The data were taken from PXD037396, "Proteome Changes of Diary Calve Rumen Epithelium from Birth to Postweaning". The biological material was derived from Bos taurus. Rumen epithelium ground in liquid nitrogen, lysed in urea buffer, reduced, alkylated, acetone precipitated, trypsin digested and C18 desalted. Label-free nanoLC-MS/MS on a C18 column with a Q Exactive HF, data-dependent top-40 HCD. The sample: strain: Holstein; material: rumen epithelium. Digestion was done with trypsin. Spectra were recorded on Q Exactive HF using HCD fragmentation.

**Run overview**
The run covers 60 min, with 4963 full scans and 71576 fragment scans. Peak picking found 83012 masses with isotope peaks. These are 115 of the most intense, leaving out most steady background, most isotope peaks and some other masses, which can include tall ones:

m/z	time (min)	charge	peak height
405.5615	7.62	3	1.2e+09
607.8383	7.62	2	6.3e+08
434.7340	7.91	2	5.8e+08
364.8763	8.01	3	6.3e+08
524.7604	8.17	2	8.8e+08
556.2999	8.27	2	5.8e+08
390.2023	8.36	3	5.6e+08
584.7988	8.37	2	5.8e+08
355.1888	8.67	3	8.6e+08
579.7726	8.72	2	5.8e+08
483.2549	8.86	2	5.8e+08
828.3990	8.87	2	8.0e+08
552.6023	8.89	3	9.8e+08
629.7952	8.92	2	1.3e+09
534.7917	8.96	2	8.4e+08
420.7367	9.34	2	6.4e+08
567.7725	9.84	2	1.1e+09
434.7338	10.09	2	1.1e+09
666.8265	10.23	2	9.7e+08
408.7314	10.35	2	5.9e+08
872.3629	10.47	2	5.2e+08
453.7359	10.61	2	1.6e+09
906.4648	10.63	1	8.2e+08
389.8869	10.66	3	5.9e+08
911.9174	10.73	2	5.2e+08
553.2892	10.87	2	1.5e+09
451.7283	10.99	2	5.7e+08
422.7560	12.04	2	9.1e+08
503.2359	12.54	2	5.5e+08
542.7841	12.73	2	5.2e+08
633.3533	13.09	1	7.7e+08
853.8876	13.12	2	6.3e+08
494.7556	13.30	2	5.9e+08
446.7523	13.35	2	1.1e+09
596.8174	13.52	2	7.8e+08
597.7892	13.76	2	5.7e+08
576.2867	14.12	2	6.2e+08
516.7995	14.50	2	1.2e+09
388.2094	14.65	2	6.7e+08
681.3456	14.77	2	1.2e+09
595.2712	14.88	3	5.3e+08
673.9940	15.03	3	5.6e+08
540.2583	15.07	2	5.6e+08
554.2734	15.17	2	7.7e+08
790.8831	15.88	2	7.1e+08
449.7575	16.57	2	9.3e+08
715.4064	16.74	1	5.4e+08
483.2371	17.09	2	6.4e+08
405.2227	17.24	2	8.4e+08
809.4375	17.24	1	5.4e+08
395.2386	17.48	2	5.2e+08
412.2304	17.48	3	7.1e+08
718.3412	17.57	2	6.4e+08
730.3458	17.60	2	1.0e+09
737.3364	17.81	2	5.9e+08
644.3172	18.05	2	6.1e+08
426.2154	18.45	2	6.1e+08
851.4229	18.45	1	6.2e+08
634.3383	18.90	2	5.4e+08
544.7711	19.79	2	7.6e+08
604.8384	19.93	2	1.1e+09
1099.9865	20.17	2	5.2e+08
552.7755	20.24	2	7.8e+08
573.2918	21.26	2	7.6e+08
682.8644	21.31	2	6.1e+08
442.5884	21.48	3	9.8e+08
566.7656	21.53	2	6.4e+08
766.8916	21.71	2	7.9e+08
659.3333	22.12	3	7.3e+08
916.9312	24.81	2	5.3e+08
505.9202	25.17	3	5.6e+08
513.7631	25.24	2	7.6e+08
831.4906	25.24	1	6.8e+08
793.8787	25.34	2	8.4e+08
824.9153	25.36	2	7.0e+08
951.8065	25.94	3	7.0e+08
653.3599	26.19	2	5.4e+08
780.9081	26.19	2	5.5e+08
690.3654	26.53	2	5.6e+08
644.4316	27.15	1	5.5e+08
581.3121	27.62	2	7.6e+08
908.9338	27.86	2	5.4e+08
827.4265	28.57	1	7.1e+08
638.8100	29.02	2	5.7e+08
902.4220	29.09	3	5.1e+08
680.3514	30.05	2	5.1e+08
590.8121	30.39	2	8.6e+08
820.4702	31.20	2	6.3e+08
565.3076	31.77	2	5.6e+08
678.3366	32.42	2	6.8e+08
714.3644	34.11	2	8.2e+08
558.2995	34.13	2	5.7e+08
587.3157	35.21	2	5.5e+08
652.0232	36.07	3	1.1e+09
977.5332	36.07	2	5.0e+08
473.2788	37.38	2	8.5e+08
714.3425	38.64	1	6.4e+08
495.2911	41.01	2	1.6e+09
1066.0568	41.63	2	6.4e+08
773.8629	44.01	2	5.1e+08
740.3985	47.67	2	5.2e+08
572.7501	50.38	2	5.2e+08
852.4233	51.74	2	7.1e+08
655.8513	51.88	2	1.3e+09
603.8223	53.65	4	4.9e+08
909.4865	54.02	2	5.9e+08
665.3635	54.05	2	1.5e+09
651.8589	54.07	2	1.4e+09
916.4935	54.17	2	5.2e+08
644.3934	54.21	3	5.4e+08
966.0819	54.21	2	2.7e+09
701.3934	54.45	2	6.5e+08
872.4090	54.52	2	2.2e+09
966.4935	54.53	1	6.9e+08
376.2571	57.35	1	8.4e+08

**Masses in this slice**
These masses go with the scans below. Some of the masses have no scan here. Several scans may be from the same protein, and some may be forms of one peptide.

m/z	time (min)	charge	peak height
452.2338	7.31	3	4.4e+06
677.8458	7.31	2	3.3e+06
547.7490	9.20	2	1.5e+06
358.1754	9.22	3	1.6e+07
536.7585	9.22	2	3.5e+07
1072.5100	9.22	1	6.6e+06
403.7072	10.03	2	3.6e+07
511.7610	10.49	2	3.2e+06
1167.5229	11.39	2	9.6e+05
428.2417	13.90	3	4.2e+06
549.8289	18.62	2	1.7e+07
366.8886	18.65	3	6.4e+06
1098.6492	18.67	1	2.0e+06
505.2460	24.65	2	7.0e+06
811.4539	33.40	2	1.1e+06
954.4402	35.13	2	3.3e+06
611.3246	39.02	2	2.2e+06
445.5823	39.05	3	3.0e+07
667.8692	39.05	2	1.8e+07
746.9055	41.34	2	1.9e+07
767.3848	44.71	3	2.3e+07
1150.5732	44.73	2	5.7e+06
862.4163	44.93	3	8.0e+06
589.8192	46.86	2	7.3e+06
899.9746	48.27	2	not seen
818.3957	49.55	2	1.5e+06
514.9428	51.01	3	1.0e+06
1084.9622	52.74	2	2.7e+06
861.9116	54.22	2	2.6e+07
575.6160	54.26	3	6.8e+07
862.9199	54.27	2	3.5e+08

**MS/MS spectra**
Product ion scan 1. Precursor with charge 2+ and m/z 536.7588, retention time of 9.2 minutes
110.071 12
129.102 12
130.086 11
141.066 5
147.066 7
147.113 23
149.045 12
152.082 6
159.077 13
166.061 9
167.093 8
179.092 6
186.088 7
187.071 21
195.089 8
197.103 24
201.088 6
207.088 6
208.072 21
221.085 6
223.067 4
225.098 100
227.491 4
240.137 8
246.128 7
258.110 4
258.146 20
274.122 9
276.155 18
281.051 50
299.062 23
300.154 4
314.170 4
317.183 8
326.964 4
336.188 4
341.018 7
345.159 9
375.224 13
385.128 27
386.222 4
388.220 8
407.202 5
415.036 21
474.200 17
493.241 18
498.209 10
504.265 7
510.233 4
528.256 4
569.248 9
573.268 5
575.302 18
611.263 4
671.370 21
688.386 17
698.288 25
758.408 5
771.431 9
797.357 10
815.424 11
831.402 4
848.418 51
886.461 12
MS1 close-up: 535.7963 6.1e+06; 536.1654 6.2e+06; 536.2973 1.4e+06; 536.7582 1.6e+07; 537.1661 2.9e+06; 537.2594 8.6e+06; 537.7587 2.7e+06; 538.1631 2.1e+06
Annotated peaks:
* 147.113 = y1
* 276.155 = y2
* 375.224 = y3
* 504.265 = y4
* 575.302 = y5
* 688.386 = y6
* 848.418 = y7
* 493.241 = y8 2+
* 225.098 = b2
* 385.128 = b3
* 498.209 = b4
* 569.248 = b5
* 698.288 = b6
* 797.357 = b7
* 129.102 = y1-H2O
* 130.086 = y1-NH3
* 258.146 = y2-H2O
* 207.088 = b2-H2O
* 197.103 = a2
* 201.088 = int. AE
* 246.128 = int. C[Carbamidomethyl]I-CO
* 274.122 = int. C[Carbamidomethyl]I
* 300.154 = int. AEV
* 314.170 = int. IAE
* 345.159 = int. C[Carbamidomethyl]IA
* 474.200 = int. C[Carbamidomethyl]IAE
* 110.071 = immonium H
Putative peptide: SHC[Carbamidomethyl]IAEVEK
Confidence: 99%
From: Albumin (ALB, P02769)

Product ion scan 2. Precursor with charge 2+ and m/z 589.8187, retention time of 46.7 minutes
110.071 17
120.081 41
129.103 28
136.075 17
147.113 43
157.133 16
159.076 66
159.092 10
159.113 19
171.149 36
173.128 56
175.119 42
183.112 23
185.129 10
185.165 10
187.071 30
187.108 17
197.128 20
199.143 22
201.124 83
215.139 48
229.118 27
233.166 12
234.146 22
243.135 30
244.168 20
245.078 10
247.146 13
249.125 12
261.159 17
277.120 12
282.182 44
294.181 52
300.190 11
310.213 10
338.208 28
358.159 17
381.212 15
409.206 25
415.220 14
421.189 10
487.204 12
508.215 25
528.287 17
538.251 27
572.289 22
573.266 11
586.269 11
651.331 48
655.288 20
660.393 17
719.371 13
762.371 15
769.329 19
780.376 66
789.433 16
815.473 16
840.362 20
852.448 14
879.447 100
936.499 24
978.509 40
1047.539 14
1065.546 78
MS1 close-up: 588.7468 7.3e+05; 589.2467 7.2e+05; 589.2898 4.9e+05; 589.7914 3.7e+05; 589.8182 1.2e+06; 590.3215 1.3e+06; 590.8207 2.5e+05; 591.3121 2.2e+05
Annotated peaks:
* 147.113 = y1
* 294.181 = y2
* 409.206 = y3
* 538.251 = y4
* 651.331 = y5
* 780.376 = y6
* 879.447 = y7
* 978.509 = y8
* 1065.546 = y9
* 201.124 = b2
* 300.190 = b3
* 129.103 = y1-H2O
* 762.371 = y6-H2O
* 1047.539 = y9-H2O
* 183.112 = b2-H2O
* 282.182 = b3-H2O
* 173.128 = a2
* 159.113 = int. SV-CO
* 171.149 = int. VV-CO
* 187.108 = int. SV
* 199.143 = int. VV
* 215.139 = int. EL-CO
* 229.118 = int. VE
* 243.135 = int. EL
* 245.078 = int. ED
* 358.159 = int. LED
* 415.220 = int. SVVE
* 487.204 = int. ELED
* 120.081 = immonium F
Putative peptide: ISVVELEDFK
Confidence: 99%
From: Asporin (ASPN, Q3ZBN5)

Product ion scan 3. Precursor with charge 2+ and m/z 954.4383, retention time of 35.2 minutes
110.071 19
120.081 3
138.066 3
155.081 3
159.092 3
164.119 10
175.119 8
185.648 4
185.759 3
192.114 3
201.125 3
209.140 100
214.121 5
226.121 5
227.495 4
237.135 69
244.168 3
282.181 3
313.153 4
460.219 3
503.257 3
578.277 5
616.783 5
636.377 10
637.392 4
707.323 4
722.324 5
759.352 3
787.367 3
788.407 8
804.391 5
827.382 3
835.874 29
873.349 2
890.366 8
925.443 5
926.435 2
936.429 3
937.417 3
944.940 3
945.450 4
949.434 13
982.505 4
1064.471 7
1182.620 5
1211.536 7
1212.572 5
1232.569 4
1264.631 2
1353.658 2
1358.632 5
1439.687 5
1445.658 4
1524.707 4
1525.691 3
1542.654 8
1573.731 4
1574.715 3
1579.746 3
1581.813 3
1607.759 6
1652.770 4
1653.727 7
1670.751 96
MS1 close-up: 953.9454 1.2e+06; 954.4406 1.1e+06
Annotated peaks:
* 578.277 = y4
* 707.323 = y5
* 949.434 = y7
* 1064.471 = y8
* 1211.536 = y9
* 1445.658 = y11
* 1670.751 = y14
* 835.874 = y14 2+
* 237.135 = b2
* 1652.770 = y14-H2O
* 1653.727 = y14-NH3
* 209.140 = a2
* 944.940 = precursor-H2O 2+
* 155.081 = int. PG
* 226.121 = int. PGA
* 313.153 = int. PGAS
* 460.219 = int. PGASF
* 110.071 = immonium H
* 120.081 = immonium F
Putative peptide: HVPGASFFDIEEC[Carbamidomethyl]RDK as its M+1 isotope
Confidence: 90%
From: Thiosulfate sulfurtransferase (TST, P00586)

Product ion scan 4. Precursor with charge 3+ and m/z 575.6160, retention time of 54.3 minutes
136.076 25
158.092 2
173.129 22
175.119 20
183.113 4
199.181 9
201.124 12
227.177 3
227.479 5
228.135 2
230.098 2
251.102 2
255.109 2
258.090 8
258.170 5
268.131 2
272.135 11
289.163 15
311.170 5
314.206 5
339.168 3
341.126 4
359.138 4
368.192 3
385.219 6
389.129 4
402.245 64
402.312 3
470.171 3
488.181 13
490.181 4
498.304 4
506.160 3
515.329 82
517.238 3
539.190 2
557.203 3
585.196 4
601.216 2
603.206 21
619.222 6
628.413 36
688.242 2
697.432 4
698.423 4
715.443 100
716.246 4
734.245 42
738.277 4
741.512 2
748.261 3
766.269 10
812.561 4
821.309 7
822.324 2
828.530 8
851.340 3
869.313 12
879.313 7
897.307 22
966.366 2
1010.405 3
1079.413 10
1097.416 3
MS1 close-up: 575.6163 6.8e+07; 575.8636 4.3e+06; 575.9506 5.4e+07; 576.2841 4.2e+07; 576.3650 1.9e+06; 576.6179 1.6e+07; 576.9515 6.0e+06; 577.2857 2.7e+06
Annotated peaks:
* 175.119 = y1
* 289.163 = y2
* 402.245 = y3
* 515.329 = y4
* 258.170 = y4 2+
* 628.413 = y5
* 715.443 = y6
* 828.530 = y7
* 389.129 = b3
* 490.181 = b4
* 619.222 = b5
* 734.245 = b6
* 897.307 = b7
* 1010.405 = b8
* 1097.416 = b9
* 158.092 = y1-NH3
* 272.135 = y2-NH3
* 385.219 = y3-NH3
* 498.304 = y4-NH3
* 697.432 = y6-H2O
* 698.423 = y6-NH3
* 601.216 = b5-H2O
* 716.246 = b6-H2O
* 879.313 = b7-H2O
* 1079.413 = b9-H2O
* 869.313 = a7
* 173.129 = int. LS-CO
* 183.113 = int. LS-H2O
* 199.181 = int. LI-CO
* 201.124 = int. LS
* 227.177 = int. LI
* 228.135 = int. LN
* 258.090 = int. PC[Carbamidomethyl]
* 314.206 = int. LSL
* 341.126 = int. PC[Carbamidomethyl]T-H2O
* 359.138 = int. PC[Carbamidomethyl]T
* 488.181 = int. PC[Carbamidomethyl]TE
* 603.206 = int. PC[Carbamidomethyl]TED
* 766.269 = int. PC[Carbamidomethyl]TEDY
* 136.076 = immonium Y
Putative peptide: MPC[Carbamidomethyl]TEDYLSLILNR
Confidence: 99%
From: Albumin (ALB, P02769)

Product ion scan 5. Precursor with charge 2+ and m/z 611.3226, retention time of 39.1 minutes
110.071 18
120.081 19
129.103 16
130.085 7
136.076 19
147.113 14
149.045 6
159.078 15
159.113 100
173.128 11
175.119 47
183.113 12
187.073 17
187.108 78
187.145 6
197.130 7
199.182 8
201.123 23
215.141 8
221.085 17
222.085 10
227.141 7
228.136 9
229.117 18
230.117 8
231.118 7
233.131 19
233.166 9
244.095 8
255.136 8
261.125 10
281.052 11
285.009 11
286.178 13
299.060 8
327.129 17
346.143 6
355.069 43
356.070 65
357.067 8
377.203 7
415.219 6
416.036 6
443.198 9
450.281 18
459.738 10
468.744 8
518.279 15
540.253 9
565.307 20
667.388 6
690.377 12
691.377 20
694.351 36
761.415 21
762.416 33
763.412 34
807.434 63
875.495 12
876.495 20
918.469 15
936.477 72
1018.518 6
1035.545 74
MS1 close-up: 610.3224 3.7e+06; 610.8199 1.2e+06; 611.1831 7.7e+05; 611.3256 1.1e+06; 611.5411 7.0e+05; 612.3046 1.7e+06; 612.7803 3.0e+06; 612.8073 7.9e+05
Annotated peaks:
* 175.119 = y1
* 450.281 = y3
* 565.307 = y4
* 694.351 = y5
* 807.434 = y6
* 936.477 = y7
* 468.744 = y7 2+
* 1035.545 = y8
* 518.279 = y8 2+
* 187.108 = b2
* 286.178 = b3
* 415.219 = b4
* 918.469 = y7-H2O
* 459.738 = y7-H2O 2+
* 1018.518 = y8-NH3
* 159.113 = a2
* 201.123 = int. VE-CO
* 229.117 = int. VE
* 120.081 = immonium F
Putative peptide: SVVELEDFKR
Confidence: 99%
From: Asporin (ASPN, Q3ZBN5)

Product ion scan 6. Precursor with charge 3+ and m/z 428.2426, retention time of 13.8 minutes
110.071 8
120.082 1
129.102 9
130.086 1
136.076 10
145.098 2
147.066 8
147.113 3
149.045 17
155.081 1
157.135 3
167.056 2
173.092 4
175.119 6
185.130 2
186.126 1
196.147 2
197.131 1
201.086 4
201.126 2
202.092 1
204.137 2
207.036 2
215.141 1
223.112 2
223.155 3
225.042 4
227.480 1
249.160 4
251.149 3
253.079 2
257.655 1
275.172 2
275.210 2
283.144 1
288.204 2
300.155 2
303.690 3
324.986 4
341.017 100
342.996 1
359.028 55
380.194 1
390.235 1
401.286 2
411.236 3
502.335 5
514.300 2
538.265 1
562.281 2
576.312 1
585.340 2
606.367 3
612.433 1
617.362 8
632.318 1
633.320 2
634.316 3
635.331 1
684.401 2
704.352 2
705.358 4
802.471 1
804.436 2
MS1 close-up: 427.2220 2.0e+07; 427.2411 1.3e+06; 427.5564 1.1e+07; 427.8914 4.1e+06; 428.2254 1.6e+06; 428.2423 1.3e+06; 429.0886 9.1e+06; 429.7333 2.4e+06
Annotated peaks:
* 175.119 = y1
* 288.204 = y2
* 401.286 = y3
* 502.335 = y4
* 617.362 = y5
* 802.471 = y7
* 251.149 = b2
* 380.194 = b3
* 538.265 = b5
* 223.155 = a2
* 110.071 = immonium H
Putative peptide: HLETGKDTLLR
Confidence: 90%
From: Ig-like domain-containing protein (BoLA, F1MZQ5)
Likely interfering peptide: YLAEVAAGDDKK, 3+, precursor 427.22. Ions: y1 147.113, y2 275.210, y3 390.235, y5 562.281, y6 633.320, y7 704.352

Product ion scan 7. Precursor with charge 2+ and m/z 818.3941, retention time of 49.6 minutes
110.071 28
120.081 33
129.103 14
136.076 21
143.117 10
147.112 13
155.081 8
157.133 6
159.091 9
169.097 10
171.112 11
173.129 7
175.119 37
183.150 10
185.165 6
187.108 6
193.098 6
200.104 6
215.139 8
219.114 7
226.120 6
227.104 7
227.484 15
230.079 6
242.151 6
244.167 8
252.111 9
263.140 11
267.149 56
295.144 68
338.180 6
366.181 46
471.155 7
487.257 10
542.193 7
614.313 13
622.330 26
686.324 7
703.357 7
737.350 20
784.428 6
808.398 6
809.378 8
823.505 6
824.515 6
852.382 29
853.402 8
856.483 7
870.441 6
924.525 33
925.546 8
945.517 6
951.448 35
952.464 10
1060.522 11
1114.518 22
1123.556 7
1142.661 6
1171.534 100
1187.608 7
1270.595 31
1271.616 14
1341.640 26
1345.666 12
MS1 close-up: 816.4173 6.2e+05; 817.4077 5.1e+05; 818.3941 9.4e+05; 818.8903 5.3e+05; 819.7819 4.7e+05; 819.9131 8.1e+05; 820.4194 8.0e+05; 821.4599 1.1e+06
Annotated peaks:
* 175.119 = y1
* 622.330 = y5
* 737.350 = y6
* 852.382 = y7
* 951.448 = y8
* 1114.518 = y9
* 1171.534 = y10
* 1270.595 = y11
* 1341.640 = y12
* 295.144 = b2
* 366.181 = b3
* 267.149 = a2
* 143.117 = int. AV-CO
* 171.112 = int. AV
* 219.114 = int. FA
* 263.140 = int. YV
* 120.081 = immonium F
* 136.076 = immonium Y
Putative peptide: FFAVGYVDDTQFAR
Confidence: 99%
From: Ig-like domain-containing protein (BoLA, F1MZQ5)

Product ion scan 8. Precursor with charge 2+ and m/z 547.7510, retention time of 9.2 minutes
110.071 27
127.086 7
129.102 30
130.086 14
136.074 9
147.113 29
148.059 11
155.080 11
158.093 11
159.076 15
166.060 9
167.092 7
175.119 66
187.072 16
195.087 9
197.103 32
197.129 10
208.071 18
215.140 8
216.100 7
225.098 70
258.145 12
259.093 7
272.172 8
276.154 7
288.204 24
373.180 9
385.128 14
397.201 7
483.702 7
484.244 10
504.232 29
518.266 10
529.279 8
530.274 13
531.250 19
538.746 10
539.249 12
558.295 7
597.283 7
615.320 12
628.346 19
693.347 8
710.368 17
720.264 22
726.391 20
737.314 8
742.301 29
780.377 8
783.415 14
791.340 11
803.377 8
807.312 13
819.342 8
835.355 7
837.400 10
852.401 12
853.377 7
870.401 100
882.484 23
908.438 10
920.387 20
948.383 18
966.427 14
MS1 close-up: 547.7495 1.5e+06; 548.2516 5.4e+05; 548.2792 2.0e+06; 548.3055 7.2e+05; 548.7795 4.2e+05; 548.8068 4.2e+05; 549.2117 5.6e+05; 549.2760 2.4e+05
Annotated peaks: nothing assigned
Putative peptide: unknown

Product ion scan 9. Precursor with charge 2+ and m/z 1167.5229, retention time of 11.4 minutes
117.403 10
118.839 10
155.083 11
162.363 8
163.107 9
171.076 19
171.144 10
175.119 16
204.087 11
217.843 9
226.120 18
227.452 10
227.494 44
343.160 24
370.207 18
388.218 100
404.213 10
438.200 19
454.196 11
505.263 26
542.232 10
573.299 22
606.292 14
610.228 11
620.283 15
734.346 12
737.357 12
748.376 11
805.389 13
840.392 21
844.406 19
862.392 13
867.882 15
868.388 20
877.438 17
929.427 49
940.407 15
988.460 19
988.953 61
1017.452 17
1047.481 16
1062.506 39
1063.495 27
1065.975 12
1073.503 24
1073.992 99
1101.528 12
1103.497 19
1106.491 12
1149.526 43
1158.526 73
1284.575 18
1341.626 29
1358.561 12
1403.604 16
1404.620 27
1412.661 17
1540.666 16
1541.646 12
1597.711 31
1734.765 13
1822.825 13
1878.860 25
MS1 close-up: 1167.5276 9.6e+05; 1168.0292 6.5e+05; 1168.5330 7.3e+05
Annotated peaks:
* 404.213 = y3
* 505.263 = y4
* 620.283 = y5
* 748.376 = y6
* 877.438 = y7
* 1540.666 = y13
* 1597.711 = y14
* 1734.765 = y15
* 867.882 = y15 2+
* 343.160 = b4
* 737.357 = b8
* 1358.561 = b14
* 1158.526 = precursor-H2O 2+
* 868.388 = y15 2+ 13C
Putative peptide: EAAALGSHGSC[Carbamidomethyl]STEVEKDTQEK
Confidence: 90%
From: V-type proton ATPase subunit G 1 (ATP6V1G1, P79251)

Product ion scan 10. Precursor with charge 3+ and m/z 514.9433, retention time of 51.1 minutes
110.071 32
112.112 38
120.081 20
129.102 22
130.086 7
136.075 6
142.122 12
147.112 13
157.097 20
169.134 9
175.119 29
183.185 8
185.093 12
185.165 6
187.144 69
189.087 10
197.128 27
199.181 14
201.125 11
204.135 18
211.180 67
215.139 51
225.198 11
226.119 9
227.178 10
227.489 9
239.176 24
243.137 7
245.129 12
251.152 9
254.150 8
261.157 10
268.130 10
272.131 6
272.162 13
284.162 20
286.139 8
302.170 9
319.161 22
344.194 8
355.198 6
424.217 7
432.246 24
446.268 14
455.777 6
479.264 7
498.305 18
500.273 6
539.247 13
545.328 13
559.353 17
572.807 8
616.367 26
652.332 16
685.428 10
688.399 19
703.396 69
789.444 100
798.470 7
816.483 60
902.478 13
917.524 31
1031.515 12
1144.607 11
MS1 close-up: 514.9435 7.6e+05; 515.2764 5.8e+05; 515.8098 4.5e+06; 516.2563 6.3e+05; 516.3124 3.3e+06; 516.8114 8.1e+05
Annotated peaks:
* 147.112 = y1
* 261.157 = y2
* 424.217 = y3
* 539.247 = y4
* 652.332 = y5
* 902.478 = y7
* 1031.515 = y8
* 1144.607 = y9
* 572.807 = y9 2+
* 185.093 = b2
* 286.139 = b3
* 129.102 = y1-H2O
* 130.086 = y1-NH3
* 268.130 = b3-H2O
* 157.097 = a2
* 110.071 = immonium H
* 136.075 = immonium Y
Putative peptide: PSTLLELHLDYNK
Confidence: 99%
From: Asporin (ASPN, Q3ZBN5)

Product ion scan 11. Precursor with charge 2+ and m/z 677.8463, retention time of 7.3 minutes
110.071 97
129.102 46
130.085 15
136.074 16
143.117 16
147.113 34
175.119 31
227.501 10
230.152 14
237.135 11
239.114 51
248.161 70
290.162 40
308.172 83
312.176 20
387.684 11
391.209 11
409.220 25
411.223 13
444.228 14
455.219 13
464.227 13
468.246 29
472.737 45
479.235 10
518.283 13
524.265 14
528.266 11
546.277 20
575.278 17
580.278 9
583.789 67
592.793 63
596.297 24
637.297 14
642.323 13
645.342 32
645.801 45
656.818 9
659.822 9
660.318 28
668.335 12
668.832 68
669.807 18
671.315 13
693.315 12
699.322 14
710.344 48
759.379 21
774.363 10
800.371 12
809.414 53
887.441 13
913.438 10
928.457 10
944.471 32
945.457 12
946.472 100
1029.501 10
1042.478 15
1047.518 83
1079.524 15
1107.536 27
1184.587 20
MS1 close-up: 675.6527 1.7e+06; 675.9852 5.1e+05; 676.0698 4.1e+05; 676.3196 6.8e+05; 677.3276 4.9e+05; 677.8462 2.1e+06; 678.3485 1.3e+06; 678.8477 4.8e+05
Annotated peaks:
* 147.113 = y1
* 248.161 = y2
* 411.223 = y3
* 468.246 = y4
* 596.297 = y5
* 710.344 = y6
* 809.414 = y7
* 946.472 = y8
* 1047.518 = y9
* 524.265 = y9 2+
* 1184.587 = y10
* 592.793 = y10 2+
* 642.323 = y11 2+
* 308.172 = b3
* 409.220 = b4
* 546.277 = b5
* 645.342 = b6
* 759.379 = b7
* 887.441 = b8
* 444.228 = b8 2+
* 944.471 = b9
* 472.737 = b9 2+
* 1107.536 = b10
* 129.102 = y1-H2O
* 130.085 = y1-NH3
* 230.152 = y2-H2O
* 693.315 = y6-NH3
* 928.457 = y8-H2O
* 1029.501 = y9-H2O
* 583.789 = y10-H2O 2+
* 290.162 = b3-H2O
* 391.209 = b4-H2O
* 528.266 = b5-H2O
* 464.227 = b9-NH3 2+
* 143.117 = a2
* 518.283 = a5
* 668.832 = precursor-H2O 2+
* 237.135 = int. VH
* 239.114 = int. HT
* 479.235 = int. HVNQ
* 110.071 = immonium H
* 136.074 = immonium Y
Putative peptide: AVHTHVNQGYTK
Confidence: 99%
From: Nipsnap homolog 3A (NIPSNAP3A, G3X6L8)

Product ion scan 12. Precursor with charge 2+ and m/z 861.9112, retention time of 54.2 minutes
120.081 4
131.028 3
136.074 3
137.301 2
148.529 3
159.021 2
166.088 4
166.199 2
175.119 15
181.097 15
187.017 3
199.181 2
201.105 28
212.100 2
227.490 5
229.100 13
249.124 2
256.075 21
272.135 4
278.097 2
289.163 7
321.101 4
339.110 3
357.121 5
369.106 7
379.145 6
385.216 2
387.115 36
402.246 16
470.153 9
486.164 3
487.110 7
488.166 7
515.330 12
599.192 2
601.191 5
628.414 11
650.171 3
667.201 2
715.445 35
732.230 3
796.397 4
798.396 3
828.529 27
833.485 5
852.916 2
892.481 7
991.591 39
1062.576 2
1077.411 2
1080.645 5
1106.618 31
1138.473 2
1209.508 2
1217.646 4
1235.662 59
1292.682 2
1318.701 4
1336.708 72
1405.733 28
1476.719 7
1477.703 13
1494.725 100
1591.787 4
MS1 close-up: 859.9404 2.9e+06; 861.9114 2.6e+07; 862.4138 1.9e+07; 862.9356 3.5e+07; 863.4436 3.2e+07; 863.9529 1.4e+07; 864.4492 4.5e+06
Annotated peaks:
* 175.119 = y1
* 289.163 = y2
* 402.246 = y3
* 515.330 = y4
* 628.414 = y5
* 715.445 = y6
* 828.529 = y7
* 991.591 = y8
* 1106.618 = y9
* 1235.662 = y10
* 1318.701 = y11
* 1591.787 = y13
* 796.397 = y13 2+
* 488.166 = b4
* 732.230 = b6
* 272.135 = y2-NH3
* 385.216 = y3-NH3
* 1217.646 = y10-H2O
* 387.115 = b3-H2O
* 470.153 = b4-H2O
* 599.192 = b5-H2O
* 339.110 = int. P[Oxidation]C[Carbamidomethyl]T[Dehydrated]-H2O
* 357.121 = int. P[Oxidation]C[Carbamidomethyl]T[Dehydrated]
* 486.164 = int. P[Oxidation]C[Carbamidomethyl]T[Dehydrated]E
* 601.191 = int. P[Oxidation]C[Carbamidomethyl]T[Dehydrated]ED
* 136.074 = immonium Y
Putative peptide: MP[Oxidation]C[Carbamidomethyl]T[Dehydrated]EDYLSLILNR
Confidence: 30%
Other contenders: another sequence or form (confidence 70%)
From: Albumin (ALB, P02769), if the peptide is right

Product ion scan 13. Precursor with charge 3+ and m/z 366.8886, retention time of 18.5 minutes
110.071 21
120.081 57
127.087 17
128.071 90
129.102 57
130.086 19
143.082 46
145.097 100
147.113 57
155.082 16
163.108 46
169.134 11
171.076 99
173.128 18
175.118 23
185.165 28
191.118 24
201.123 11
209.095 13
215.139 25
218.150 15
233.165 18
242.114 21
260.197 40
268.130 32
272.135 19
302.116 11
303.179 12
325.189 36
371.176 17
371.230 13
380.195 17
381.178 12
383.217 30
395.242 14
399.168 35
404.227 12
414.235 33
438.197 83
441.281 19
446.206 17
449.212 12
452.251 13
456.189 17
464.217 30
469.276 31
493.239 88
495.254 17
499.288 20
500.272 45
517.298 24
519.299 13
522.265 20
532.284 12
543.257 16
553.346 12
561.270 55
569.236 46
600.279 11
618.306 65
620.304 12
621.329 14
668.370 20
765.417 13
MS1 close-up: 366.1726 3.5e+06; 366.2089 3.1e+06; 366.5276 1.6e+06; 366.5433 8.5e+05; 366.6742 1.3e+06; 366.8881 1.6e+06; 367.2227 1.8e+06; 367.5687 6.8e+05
Annotated peaks:
* 147.113 = y1
* 260.197 = y2
* 517.298 = y4
* 469.276 = b5
* 129.102 = y1-H2O
* 130.086 = y1-NH3
* 371.230 = y3-H2O
* 499.288 = y4-H2O
* 500.272 = y4-NH3
* 452.251 = b5-NH3
* 441.281 = a5
Putative peptide: KVPSGLQELK
Confidence: 90%
From: Asporin (ASPN, Q3ZBN5)

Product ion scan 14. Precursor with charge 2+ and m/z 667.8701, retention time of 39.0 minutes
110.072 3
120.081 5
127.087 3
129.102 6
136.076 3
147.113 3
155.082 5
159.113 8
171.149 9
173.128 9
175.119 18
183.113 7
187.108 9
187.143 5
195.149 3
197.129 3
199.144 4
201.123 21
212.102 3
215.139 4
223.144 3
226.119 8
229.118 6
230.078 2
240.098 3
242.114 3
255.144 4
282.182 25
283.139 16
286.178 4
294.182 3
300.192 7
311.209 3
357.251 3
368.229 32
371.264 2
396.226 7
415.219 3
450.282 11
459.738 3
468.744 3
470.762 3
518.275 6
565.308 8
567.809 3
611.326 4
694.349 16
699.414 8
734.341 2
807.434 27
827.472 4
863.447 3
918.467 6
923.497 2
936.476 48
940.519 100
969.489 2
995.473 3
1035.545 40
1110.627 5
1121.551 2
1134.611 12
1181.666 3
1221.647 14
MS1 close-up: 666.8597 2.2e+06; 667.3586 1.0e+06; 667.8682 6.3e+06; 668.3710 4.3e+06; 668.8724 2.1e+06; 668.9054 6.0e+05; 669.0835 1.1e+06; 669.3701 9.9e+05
Relative to scan 5, this peptide measures about 113.10 Da heavier. Shared peaks include that scan's y3, y4, y5, y6, y7, y7 2+, y8 and y8 2+.
Annotated peaks:
* 175.119 = y1
* 450.282 = y3
* 565.308 = y4
* 694.349 = y5
* 807.434 = y6
* 936.476 = y7
* 468.744 = y7 2+
* 1035.545 = y8
* 518.275 = y8 2+
* 1134.611 = y9
* 567.809 = y9 2+
* 1221.647 = y10
* 611.326 = y10 2+
* 201.123 = b2
* 300.192 = b3
* 918.467 = y7-H2O
* 459.738 = y7-H2O 2+
* 183.113 = b2-H2O
* 282.182 = b3-H2O
* 173.128 = a2
* 159.113 = int. SV-CO
* 171.149 = int. VV-CO
* 187.108 = int. SV
* 199.144 = int. VV
* 229.118 = int. VE
* 415.219 = int. SVVE
* 120.081 = immonium F
Putative peptide: ISVVELEDFKR
Confidence: 99%
From: Asporin (ASPN, Q3ZBN5)

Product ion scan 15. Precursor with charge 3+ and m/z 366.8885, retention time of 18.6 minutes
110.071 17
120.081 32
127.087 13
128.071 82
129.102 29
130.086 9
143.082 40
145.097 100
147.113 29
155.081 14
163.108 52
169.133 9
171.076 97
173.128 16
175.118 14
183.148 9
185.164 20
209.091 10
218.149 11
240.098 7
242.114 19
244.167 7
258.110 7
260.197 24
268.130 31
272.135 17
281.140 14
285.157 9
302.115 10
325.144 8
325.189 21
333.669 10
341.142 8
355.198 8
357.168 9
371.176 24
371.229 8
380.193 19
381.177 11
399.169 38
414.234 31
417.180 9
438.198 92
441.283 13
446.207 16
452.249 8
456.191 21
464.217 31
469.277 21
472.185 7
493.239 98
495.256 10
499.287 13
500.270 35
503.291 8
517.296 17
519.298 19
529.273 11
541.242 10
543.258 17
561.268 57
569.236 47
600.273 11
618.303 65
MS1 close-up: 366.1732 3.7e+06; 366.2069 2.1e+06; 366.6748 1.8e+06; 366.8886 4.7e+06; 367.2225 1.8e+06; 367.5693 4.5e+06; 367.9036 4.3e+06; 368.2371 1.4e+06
The same precursor as scan 13 and at about the same time. Shared peaks include scan 13's b5, y1, y2 and y4.
Annotated peaks:
* 147.113 = y1
* 260.197 = y2
* 517.296 = y4
* 469.277 = b5
* 129.102 = y1-H2O
* 130.086 = y1-NH3
* 371.229 = y3-H2O
* 499.287 = y4-H2O
* 500.270 = y4-NH3
* 452.249 = b5-NH3
* 441.283 = a5
Putative peptide: KVPSGLQELK
Confidence: 90%
From: Asporin (ASPN, Q3ZBN5)

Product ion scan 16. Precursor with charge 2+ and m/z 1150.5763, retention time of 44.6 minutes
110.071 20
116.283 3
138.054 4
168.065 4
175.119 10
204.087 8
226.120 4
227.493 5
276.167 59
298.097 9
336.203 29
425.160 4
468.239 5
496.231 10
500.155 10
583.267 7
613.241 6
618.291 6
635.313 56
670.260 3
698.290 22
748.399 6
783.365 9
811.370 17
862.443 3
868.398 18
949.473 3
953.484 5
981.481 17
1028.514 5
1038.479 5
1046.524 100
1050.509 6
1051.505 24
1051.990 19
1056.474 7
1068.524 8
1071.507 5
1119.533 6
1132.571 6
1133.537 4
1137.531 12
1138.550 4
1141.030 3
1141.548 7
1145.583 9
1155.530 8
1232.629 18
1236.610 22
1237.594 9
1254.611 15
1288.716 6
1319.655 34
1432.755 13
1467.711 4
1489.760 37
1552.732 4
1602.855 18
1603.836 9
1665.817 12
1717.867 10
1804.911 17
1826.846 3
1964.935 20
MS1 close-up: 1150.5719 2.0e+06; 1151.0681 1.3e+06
Annotated peaks:
* 175.119 = y1
* 276.167 = y2
* 635.313 = y5
* 748.399 = y6
* 862.443 = y7
* 949.473 = y8
* 1046.524 = y9
* 1145.583 = y10
* 1232.629 = y11
* 1319.655 = y12
* 1432.755 = y13
* 1489.760 = y14
* 1602.855 = y15
* 1717.867 = y16
* 1804.911 = y17
* 1964.935 = y18
* 1051.505 = y19 2+
* 336.203 = b3
* 496.231 = b4
* 583.267 = b5
* 698.290 = b6
* 811.370 = b7
* 868.398 = b8
* 981.481 = b9
* 1068.524 = b10
* 1155.530 = b11
* 1254.611 = b12
* 1552.732 = b15
* 1665.817 = b16
* 618.291 = y5-NH3
* 1028.514 = y9-H2O
* 1050.509 = b10-H2O
* 1137.531 = b11-H2O
* 1236.610 = b12-H2O
* 468.239 = a4
* 953.484 = a9
* 1141.548 = precursor-H2O 2+
* 298.097 = int. HC[Carbamidomethyl]
* 500.155 = int. HC[Carbamidomethyl]SD
* 110.071 = immonium H
Putative peptide: VVHC[Carbamidomethyl]SDLGLSSVPSNIPFDTR
Confidence: 99%
From: Asporin (ASPN, Q3ZBN5)

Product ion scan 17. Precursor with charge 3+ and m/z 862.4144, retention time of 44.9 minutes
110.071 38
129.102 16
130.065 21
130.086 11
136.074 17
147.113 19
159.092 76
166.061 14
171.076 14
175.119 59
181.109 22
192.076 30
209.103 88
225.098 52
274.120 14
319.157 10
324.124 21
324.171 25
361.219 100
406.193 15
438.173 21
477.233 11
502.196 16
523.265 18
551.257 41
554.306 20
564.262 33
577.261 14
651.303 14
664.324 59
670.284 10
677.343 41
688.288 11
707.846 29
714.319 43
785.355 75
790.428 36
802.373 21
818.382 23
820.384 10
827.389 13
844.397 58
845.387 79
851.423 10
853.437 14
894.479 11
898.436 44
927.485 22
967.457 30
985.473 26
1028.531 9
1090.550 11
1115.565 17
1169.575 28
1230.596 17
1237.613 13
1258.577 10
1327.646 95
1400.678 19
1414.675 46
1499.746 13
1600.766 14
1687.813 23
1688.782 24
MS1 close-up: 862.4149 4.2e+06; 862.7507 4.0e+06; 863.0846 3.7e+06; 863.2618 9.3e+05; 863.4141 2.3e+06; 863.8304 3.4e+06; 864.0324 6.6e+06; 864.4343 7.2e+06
Annotated peaks:
* 147.113 = y1
* 319.157 = y3
* 406.193 = y4
* 477.233 = y5
* 564.262 = y6
* 677.343 = y7
* 790.428 = y8
* 927.485 = y9
* 1028.531 = y10
* 1115.565 = y11
* 1230.596 = y12
* 1327.646 = y13
* 664.324 = y13 2+
* 1414.675 = y14
* 707.846 = y14 2+
* 1600.766 = y15
* 844.397 = y16 2+
* 209.103 = b2
* 438.173 = b5
* 551.257 = b6
* 714.319 = b7
* 785.355 = b8
* 898.436 = b9
* 985.473 = b10
* 1258.577 = b12
* 129.102 = y1-H2O
* 130.086 = y1-NH3
* 274.120 = y6-NH3 2+
* 967.457 = b10-H2O
* 181.109 = a2
* 523.265 = a6
* 110.071 = immonium H
* 136.074 = immonium Y
* 159.092 = immonium W
Putative peptide: AHDGGIYAISWSPDSTHLLSASGDK
Confidence: 99%
From: WD repeat-containing protein 1 (WDR1, Q2KJH4)

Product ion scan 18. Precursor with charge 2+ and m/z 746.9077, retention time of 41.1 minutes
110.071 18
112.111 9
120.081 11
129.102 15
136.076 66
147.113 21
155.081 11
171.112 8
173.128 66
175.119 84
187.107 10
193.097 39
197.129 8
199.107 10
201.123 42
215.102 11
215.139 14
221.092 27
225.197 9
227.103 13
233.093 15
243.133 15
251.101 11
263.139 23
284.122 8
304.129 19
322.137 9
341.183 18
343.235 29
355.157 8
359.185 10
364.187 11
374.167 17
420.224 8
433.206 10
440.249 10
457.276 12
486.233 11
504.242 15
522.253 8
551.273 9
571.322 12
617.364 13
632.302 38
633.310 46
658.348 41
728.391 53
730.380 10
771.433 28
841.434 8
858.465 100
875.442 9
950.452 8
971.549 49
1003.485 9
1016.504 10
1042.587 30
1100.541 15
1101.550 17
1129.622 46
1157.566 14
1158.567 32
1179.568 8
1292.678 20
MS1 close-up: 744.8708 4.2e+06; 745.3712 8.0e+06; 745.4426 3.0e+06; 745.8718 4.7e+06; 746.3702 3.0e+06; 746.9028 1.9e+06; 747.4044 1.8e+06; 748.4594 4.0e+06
Annotated peaks:
* 147.113 = y1
* 343.235 = y3
* 457.276 = y4
* 571.322 = y5
* 658.348 = y6
* 771.433 = y7
* 858.465 = y8
* 971.549 = y9
* 1042.587 = y10
* 1129.622 = y11
* 1292.678 = y12
* 201.123 = b2
* 364.187 = b3
* 522.253 = b5
* 129.102 = y1-H2O
* 440.249 = y4-NH3
* 841.434 = y8-NH3
* 433.206 = b4-H2O
* 504.242 = b5-H2O
* 173.128 = a2
* 197.129 = int. PV
* 233.093 = int. YS-H2O
* 251.101 = int. YS
* 304.129 = int. YSA-H2O
* 322.137 = int. YSA
* 136.076 = immonium Y
Putative peptide: SLYSAISLSNNPVK
Confidence: 99%
From: Asporin (ASPN, Q3ZBN5)

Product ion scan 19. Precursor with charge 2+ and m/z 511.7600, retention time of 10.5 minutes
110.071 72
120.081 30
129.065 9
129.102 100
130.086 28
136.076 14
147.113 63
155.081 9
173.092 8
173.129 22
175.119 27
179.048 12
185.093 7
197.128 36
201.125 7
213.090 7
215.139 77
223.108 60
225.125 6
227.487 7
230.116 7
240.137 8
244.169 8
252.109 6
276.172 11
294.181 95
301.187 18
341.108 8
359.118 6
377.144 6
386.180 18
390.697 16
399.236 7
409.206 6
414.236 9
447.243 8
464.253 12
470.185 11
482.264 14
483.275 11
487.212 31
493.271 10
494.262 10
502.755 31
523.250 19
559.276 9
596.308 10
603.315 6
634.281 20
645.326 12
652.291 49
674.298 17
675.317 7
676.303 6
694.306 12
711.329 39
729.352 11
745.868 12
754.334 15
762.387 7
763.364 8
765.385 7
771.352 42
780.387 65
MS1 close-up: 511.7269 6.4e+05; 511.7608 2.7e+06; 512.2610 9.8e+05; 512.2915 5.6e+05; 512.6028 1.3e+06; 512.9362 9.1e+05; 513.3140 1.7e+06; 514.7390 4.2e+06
Annotated peaks:
* 147.113 = y1
* 294.181 = y2
* 409.206 = y3
* 523.250 = y4
* 652.291 = y5
* 780.387 = y6
* 390.697 = y6 2+
* 447.243 = y7 2+
* 129.102 = y1-H2O
* 130.086 = y1-NH3
* 276.172 = y2-H2O
* 634.281 = y5-H2O
* 762.387 = y6-H2O
* 763.364 = y6-NH3
* 225.125 = b2-H2O
* 482.264 = b4-H2O
* 596.308 = b5-H2O
* 711.329 = b6-H2O
* 215.139 = a2
* 502.755 = precursor-H2O 2+
* 341.108 = int. END-H2O
* 359.118 = int. END
* 377.144 = int. NDF
* 487.212 = int. KEND
* 120.081 = immonium F
Putative peptide: EIKENDFK
Confidence: 99%
From: Asporin (ASPN, Q3ZBN5)

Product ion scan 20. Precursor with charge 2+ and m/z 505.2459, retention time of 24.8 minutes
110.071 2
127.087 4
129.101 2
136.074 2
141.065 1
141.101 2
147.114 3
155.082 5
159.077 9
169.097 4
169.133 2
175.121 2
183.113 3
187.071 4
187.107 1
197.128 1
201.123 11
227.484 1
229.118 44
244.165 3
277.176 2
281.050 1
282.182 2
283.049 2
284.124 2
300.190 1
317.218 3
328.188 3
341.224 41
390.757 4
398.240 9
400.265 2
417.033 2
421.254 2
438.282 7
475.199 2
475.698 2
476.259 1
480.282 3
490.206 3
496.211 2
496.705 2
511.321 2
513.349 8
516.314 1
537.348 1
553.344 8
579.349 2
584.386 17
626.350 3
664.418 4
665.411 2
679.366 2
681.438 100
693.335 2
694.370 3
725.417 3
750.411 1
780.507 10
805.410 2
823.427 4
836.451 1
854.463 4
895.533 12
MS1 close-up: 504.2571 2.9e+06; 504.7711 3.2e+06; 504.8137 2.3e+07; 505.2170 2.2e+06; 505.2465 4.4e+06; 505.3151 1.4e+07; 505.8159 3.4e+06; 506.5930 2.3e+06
Annotated peaks:
* 147.114 = y1
* 317.218 = y3
* 480.282 = y4
* 579.349 = y5
* 694.370 = y6
* 823.427 = y7
* 187.071 = b2
* 129.101 = y1-H2O
* 300.190 = y3-NH3
* 805.410 = y7-H2O
* 159.077 = a2
* 136.074 = immonium Y
Putative peptide: DAEDVYGLK
Confidence: 90%
From: Carboxymethylenebutenolidase homolog (CMBL, F1N2I5)
Likely interfering peptide: IDVPALRPK, 2+, precursor 504.81. Ions: b2 229.118, y2 244.165, b3 328.188, y3 400.265, y4 513.349, y5 584.386, y6 681.438, y7 780.507, y8 895.533

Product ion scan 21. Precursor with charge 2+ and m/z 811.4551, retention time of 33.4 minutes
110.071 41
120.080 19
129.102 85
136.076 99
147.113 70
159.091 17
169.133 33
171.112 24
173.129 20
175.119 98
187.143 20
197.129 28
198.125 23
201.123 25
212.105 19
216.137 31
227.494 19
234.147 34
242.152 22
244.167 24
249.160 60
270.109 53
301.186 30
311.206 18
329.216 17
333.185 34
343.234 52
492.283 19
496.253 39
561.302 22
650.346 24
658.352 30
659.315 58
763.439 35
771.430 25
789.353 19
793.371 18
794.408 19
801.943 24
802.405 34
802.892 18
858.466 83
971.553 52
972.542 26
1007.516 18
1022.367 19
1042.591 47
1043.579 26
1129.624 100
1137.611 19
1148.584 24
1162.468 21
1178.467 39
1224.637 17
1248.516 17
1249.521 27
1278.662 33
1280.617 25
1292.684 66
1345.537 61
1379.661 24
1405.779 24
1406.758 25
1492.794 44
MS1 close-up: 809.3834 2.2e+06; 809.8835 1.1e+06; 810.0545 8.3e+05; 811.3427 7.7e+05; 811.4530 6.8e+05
Annotated peaks:
* 147.113 = y1
* 343.234 = y3
* 658.352 = y6
* 771.430 = y7
* 858.466 = y8
* 971.553 = y9
* 1042.591 = y10
* 1129.624 = y11
* 1292.684 = y12
* 1405.779 = y13
* 1492.794 = y14
* 216.137 = b2
* 329.216 = b3
* 492.283 = b4
* 650.346 = b6
* 763.439 = b7
* 1278.662 = b12
* 129.102 = y1-H2O
* 198.125 = b2-H2O
* 311.206 = b3-H2O
* 561.302 = b5-H2O
* 801.943 = precursor-H2O 2+
* 169.133 = int. PV-CO
* 173.129 = int. SL-CO
* 197.129 = int. PV
* 201.123 = int. SL
* 212.105 = int. NP
* 136.076 = immonium Y
Putative peptide: KSLYSAISLSNNPVK as its M+1 isotope
Confidence: 99%
From: Asporin (ASPN, Q3ZBN5)

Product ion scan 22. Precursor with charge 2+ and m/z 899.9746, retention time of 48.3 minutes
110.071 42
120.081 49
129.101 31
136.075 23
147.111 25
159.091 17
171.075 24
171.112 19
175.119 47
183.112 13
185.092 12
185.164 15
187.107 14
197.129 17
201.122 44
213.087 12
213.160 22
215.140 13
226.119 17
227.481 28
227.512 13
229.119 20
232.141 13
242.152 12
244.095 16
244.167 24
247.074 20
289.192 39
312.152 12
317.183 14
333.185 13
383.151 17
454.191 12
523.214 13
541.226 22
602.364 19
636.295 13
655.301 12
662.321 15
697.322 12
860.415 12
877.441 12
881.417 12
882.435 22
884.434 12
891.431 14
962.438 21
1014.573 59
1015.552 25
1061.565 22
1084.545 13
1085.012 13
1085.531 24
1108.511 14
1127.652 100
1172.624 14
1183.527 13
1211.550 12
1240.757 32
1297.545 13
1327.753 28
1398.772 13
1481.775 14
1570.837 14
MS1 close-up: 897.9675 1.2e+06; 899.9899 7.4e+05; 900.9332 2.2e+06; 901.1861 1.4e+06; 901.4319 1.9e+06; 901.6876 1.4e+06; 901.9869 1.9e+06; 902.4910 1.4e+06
Annotated peaks:
* 175.119 = y1
* 232.141 = y2
* 333.185 = y3
* 602.364 = y6
* 1014.573 = y10
* 1127.652 = y11
* 1240.757 = y12
* 1327.753 = y13
* 1570.837 = y16
* 229.119 = b2
* 383.151 = b4-H2O
* 454.191 = b5-H2O
* 541.226 = b6-H2O
* 201.122 = a2
* 242.152 = int. AGI
* 244.095 = int. GDA
Putative peptide: EVGDASILINNAGIVTGR
Confidence: 90%
From: Short chain dehydrogenase/reductase family 16C member 5 (SDR16C5, A0A3Q1MMM9)

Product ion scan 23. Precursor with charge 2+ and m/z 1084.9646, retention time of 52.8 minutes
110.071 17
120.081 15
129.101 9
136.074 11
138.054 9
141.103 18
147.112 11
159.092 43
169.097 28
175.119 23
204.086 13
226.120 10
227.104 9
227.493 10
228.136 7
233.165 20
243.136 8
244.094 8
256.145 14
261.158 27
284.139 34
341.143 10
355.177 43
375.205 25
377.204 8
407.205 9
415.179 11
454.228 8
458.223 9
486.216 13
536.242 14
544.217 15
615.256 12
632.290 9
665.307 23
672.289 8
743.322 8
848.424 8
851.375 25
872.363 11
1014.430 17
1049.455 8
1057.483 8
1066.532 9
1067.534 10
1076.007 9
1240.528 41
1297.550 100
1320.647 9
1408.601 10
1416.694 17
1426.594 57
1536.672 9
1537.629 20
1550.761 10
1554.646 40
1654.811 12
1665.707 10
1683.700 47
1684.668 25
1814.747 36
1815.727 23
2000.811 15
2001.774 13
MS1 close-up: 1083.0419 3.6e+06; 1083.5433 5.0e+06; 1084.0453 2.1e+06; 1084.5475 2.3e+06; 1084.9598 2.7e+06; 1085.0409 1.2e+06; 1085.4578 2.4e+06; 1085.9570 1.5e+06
Annotated peaks:
* 175.119 = y1
* 407.205 = y3
* 536.242 = y4
* 851.375 = y6
* 1014.430 = y7
* 1240.528 = y9
* 1297.550 = y10
* 1426.594 = y11
* 1554.646 = y12
* 1683.700 = y13
* 1814.747 = y14
* 2000.811 = y15
* 1049.455 = y16 2+
* 169.097 = b2
* 355.177 = b3
* 486.216 = b4
* 615.256 = b5
* 743.322 = b6
* 872.363 = b7
* 1408.601 = y11-H2O
* 1536.672 = y12-H2O
* 1537.629 = y12-NH3
* 1665.707 = y13-H2O
* 141.103 = a2
* 458.223 = a4
* 227.104 = int. PE
* 256.145 = int. PW-CO
* 284.139 = int. PW
* 415.179 = int. PWM
* 136.074 = immonium Y
* 159.092 = immonium W
Putative peptide: APWMEQEGPEYWEEMTR
Confidence: 90%
From: Ig-like domain-containing protein (BoLA, F1MZQ5)

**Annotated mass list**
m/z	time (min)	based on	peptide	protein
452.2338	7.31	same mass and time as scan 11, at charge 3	AVHTHVNQGYTK	NIPSNAP3A
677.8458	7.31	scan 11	AVHTHVNQGYTK	NIPSNAP3A
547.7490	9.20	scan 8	unknown	-
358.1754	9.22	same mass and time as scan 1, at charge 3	SHC[Carbamidomethyl]IAEVEK	ALB
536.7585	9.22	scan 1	SHC[Carbamidomethyl]IAEVEK	ALB
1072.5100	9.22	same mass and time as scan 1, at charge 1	SHC[Carbamidomethyl]IAEVEK	ALB
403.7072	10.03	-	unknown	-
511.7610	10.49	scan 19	EIKENDFK	ASPN
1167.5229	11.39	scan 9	EAAALGSHGSC[Carbamidomethyl]STEVEKDTQEK	ATP6V1G1
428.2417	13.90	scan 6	HLETGKDTLLR	BoLA
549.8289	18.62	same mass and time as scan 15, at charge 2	KVPSGLQELK	ASPN
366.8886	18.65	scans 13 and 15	KVPSGLQELK	ASPN
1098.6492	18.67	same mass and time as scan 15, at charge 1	KVPSGLQELK	ASPN
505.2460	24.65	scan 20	DAEDVYGLK	CMBL
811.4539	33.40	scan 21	KSLYSAISLSNNPVK as its M+1 isotope	ASPN
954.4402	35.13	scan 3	HVPGASFFDIEEC[Carbamidomethyl]RDK as its M+1 isotope	TST
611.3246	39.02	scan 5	SVVELEDFKR	ASPN
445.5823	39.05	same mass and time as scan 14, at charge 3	ISVVELEDFKR	ASPN
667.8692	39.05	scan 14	ISVVELEDFKR	ASPN
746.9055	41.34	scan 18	SLYSAISLSNNPVK	ASPN
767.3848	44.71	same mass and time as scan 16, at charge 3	VVHC[Carbamidomethyl]SDLGLSSVPSNIPFDTR	ASPN
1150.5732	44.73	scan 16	VVHC[Carbamidomethyl]SDLGLSSVPSNIPFDTR	ASPN
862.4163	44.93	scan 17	AHDGGIYAISWSPDSTHLLSASGDK	WDR1
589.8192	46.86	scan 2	ISVVELEDFK	ASPN
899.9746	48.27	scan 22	EVGDASILINNAGIVTGR	SDR16C5
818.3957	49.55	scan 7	FFAVGYVDDTQFAR	BoLA
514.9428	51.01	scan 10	PSTLLELHLDYNK	ASPN
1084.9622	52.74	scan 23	APWMEQEGPEYWEEMTR	BoLA
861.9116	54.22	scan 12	MP[Oxidation]C[Carbamidomethyl]T[Dehydrated]EDYLSLILNR (only a guess)	ALB, if the peptide is right
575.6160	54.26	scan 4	MPC[Carbamidomethyl]TEDYLSLILNR	ALB
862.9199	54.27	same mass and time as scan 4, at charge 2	MPC[Carbamidomethyl]TEDYLSLILNR	ALB

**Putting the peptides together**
- Scans 1 and 4: 2 peptides of Albumin (ALB, P02769). These scans cover residues 310-318 and 469-482 of its 607 residues. Scan 12 may belong here too.
- Scans 2, 5, 10, 13, 14, 15, 16, 18, 19 and 21: 9 peptides of Asporin (ASPN, Q3ZBN5). These scans cover residues 75-95, 106-113, 230-253, 293-302 and 331-345 of its 370 residues.
- Scans 6, 7 and 23: 3 peptides of Ig-like domain-containing protein (BoLA, F1MZQ5). These scans cover residues 43-56, 70-86 and 192-202 of its 360 residues.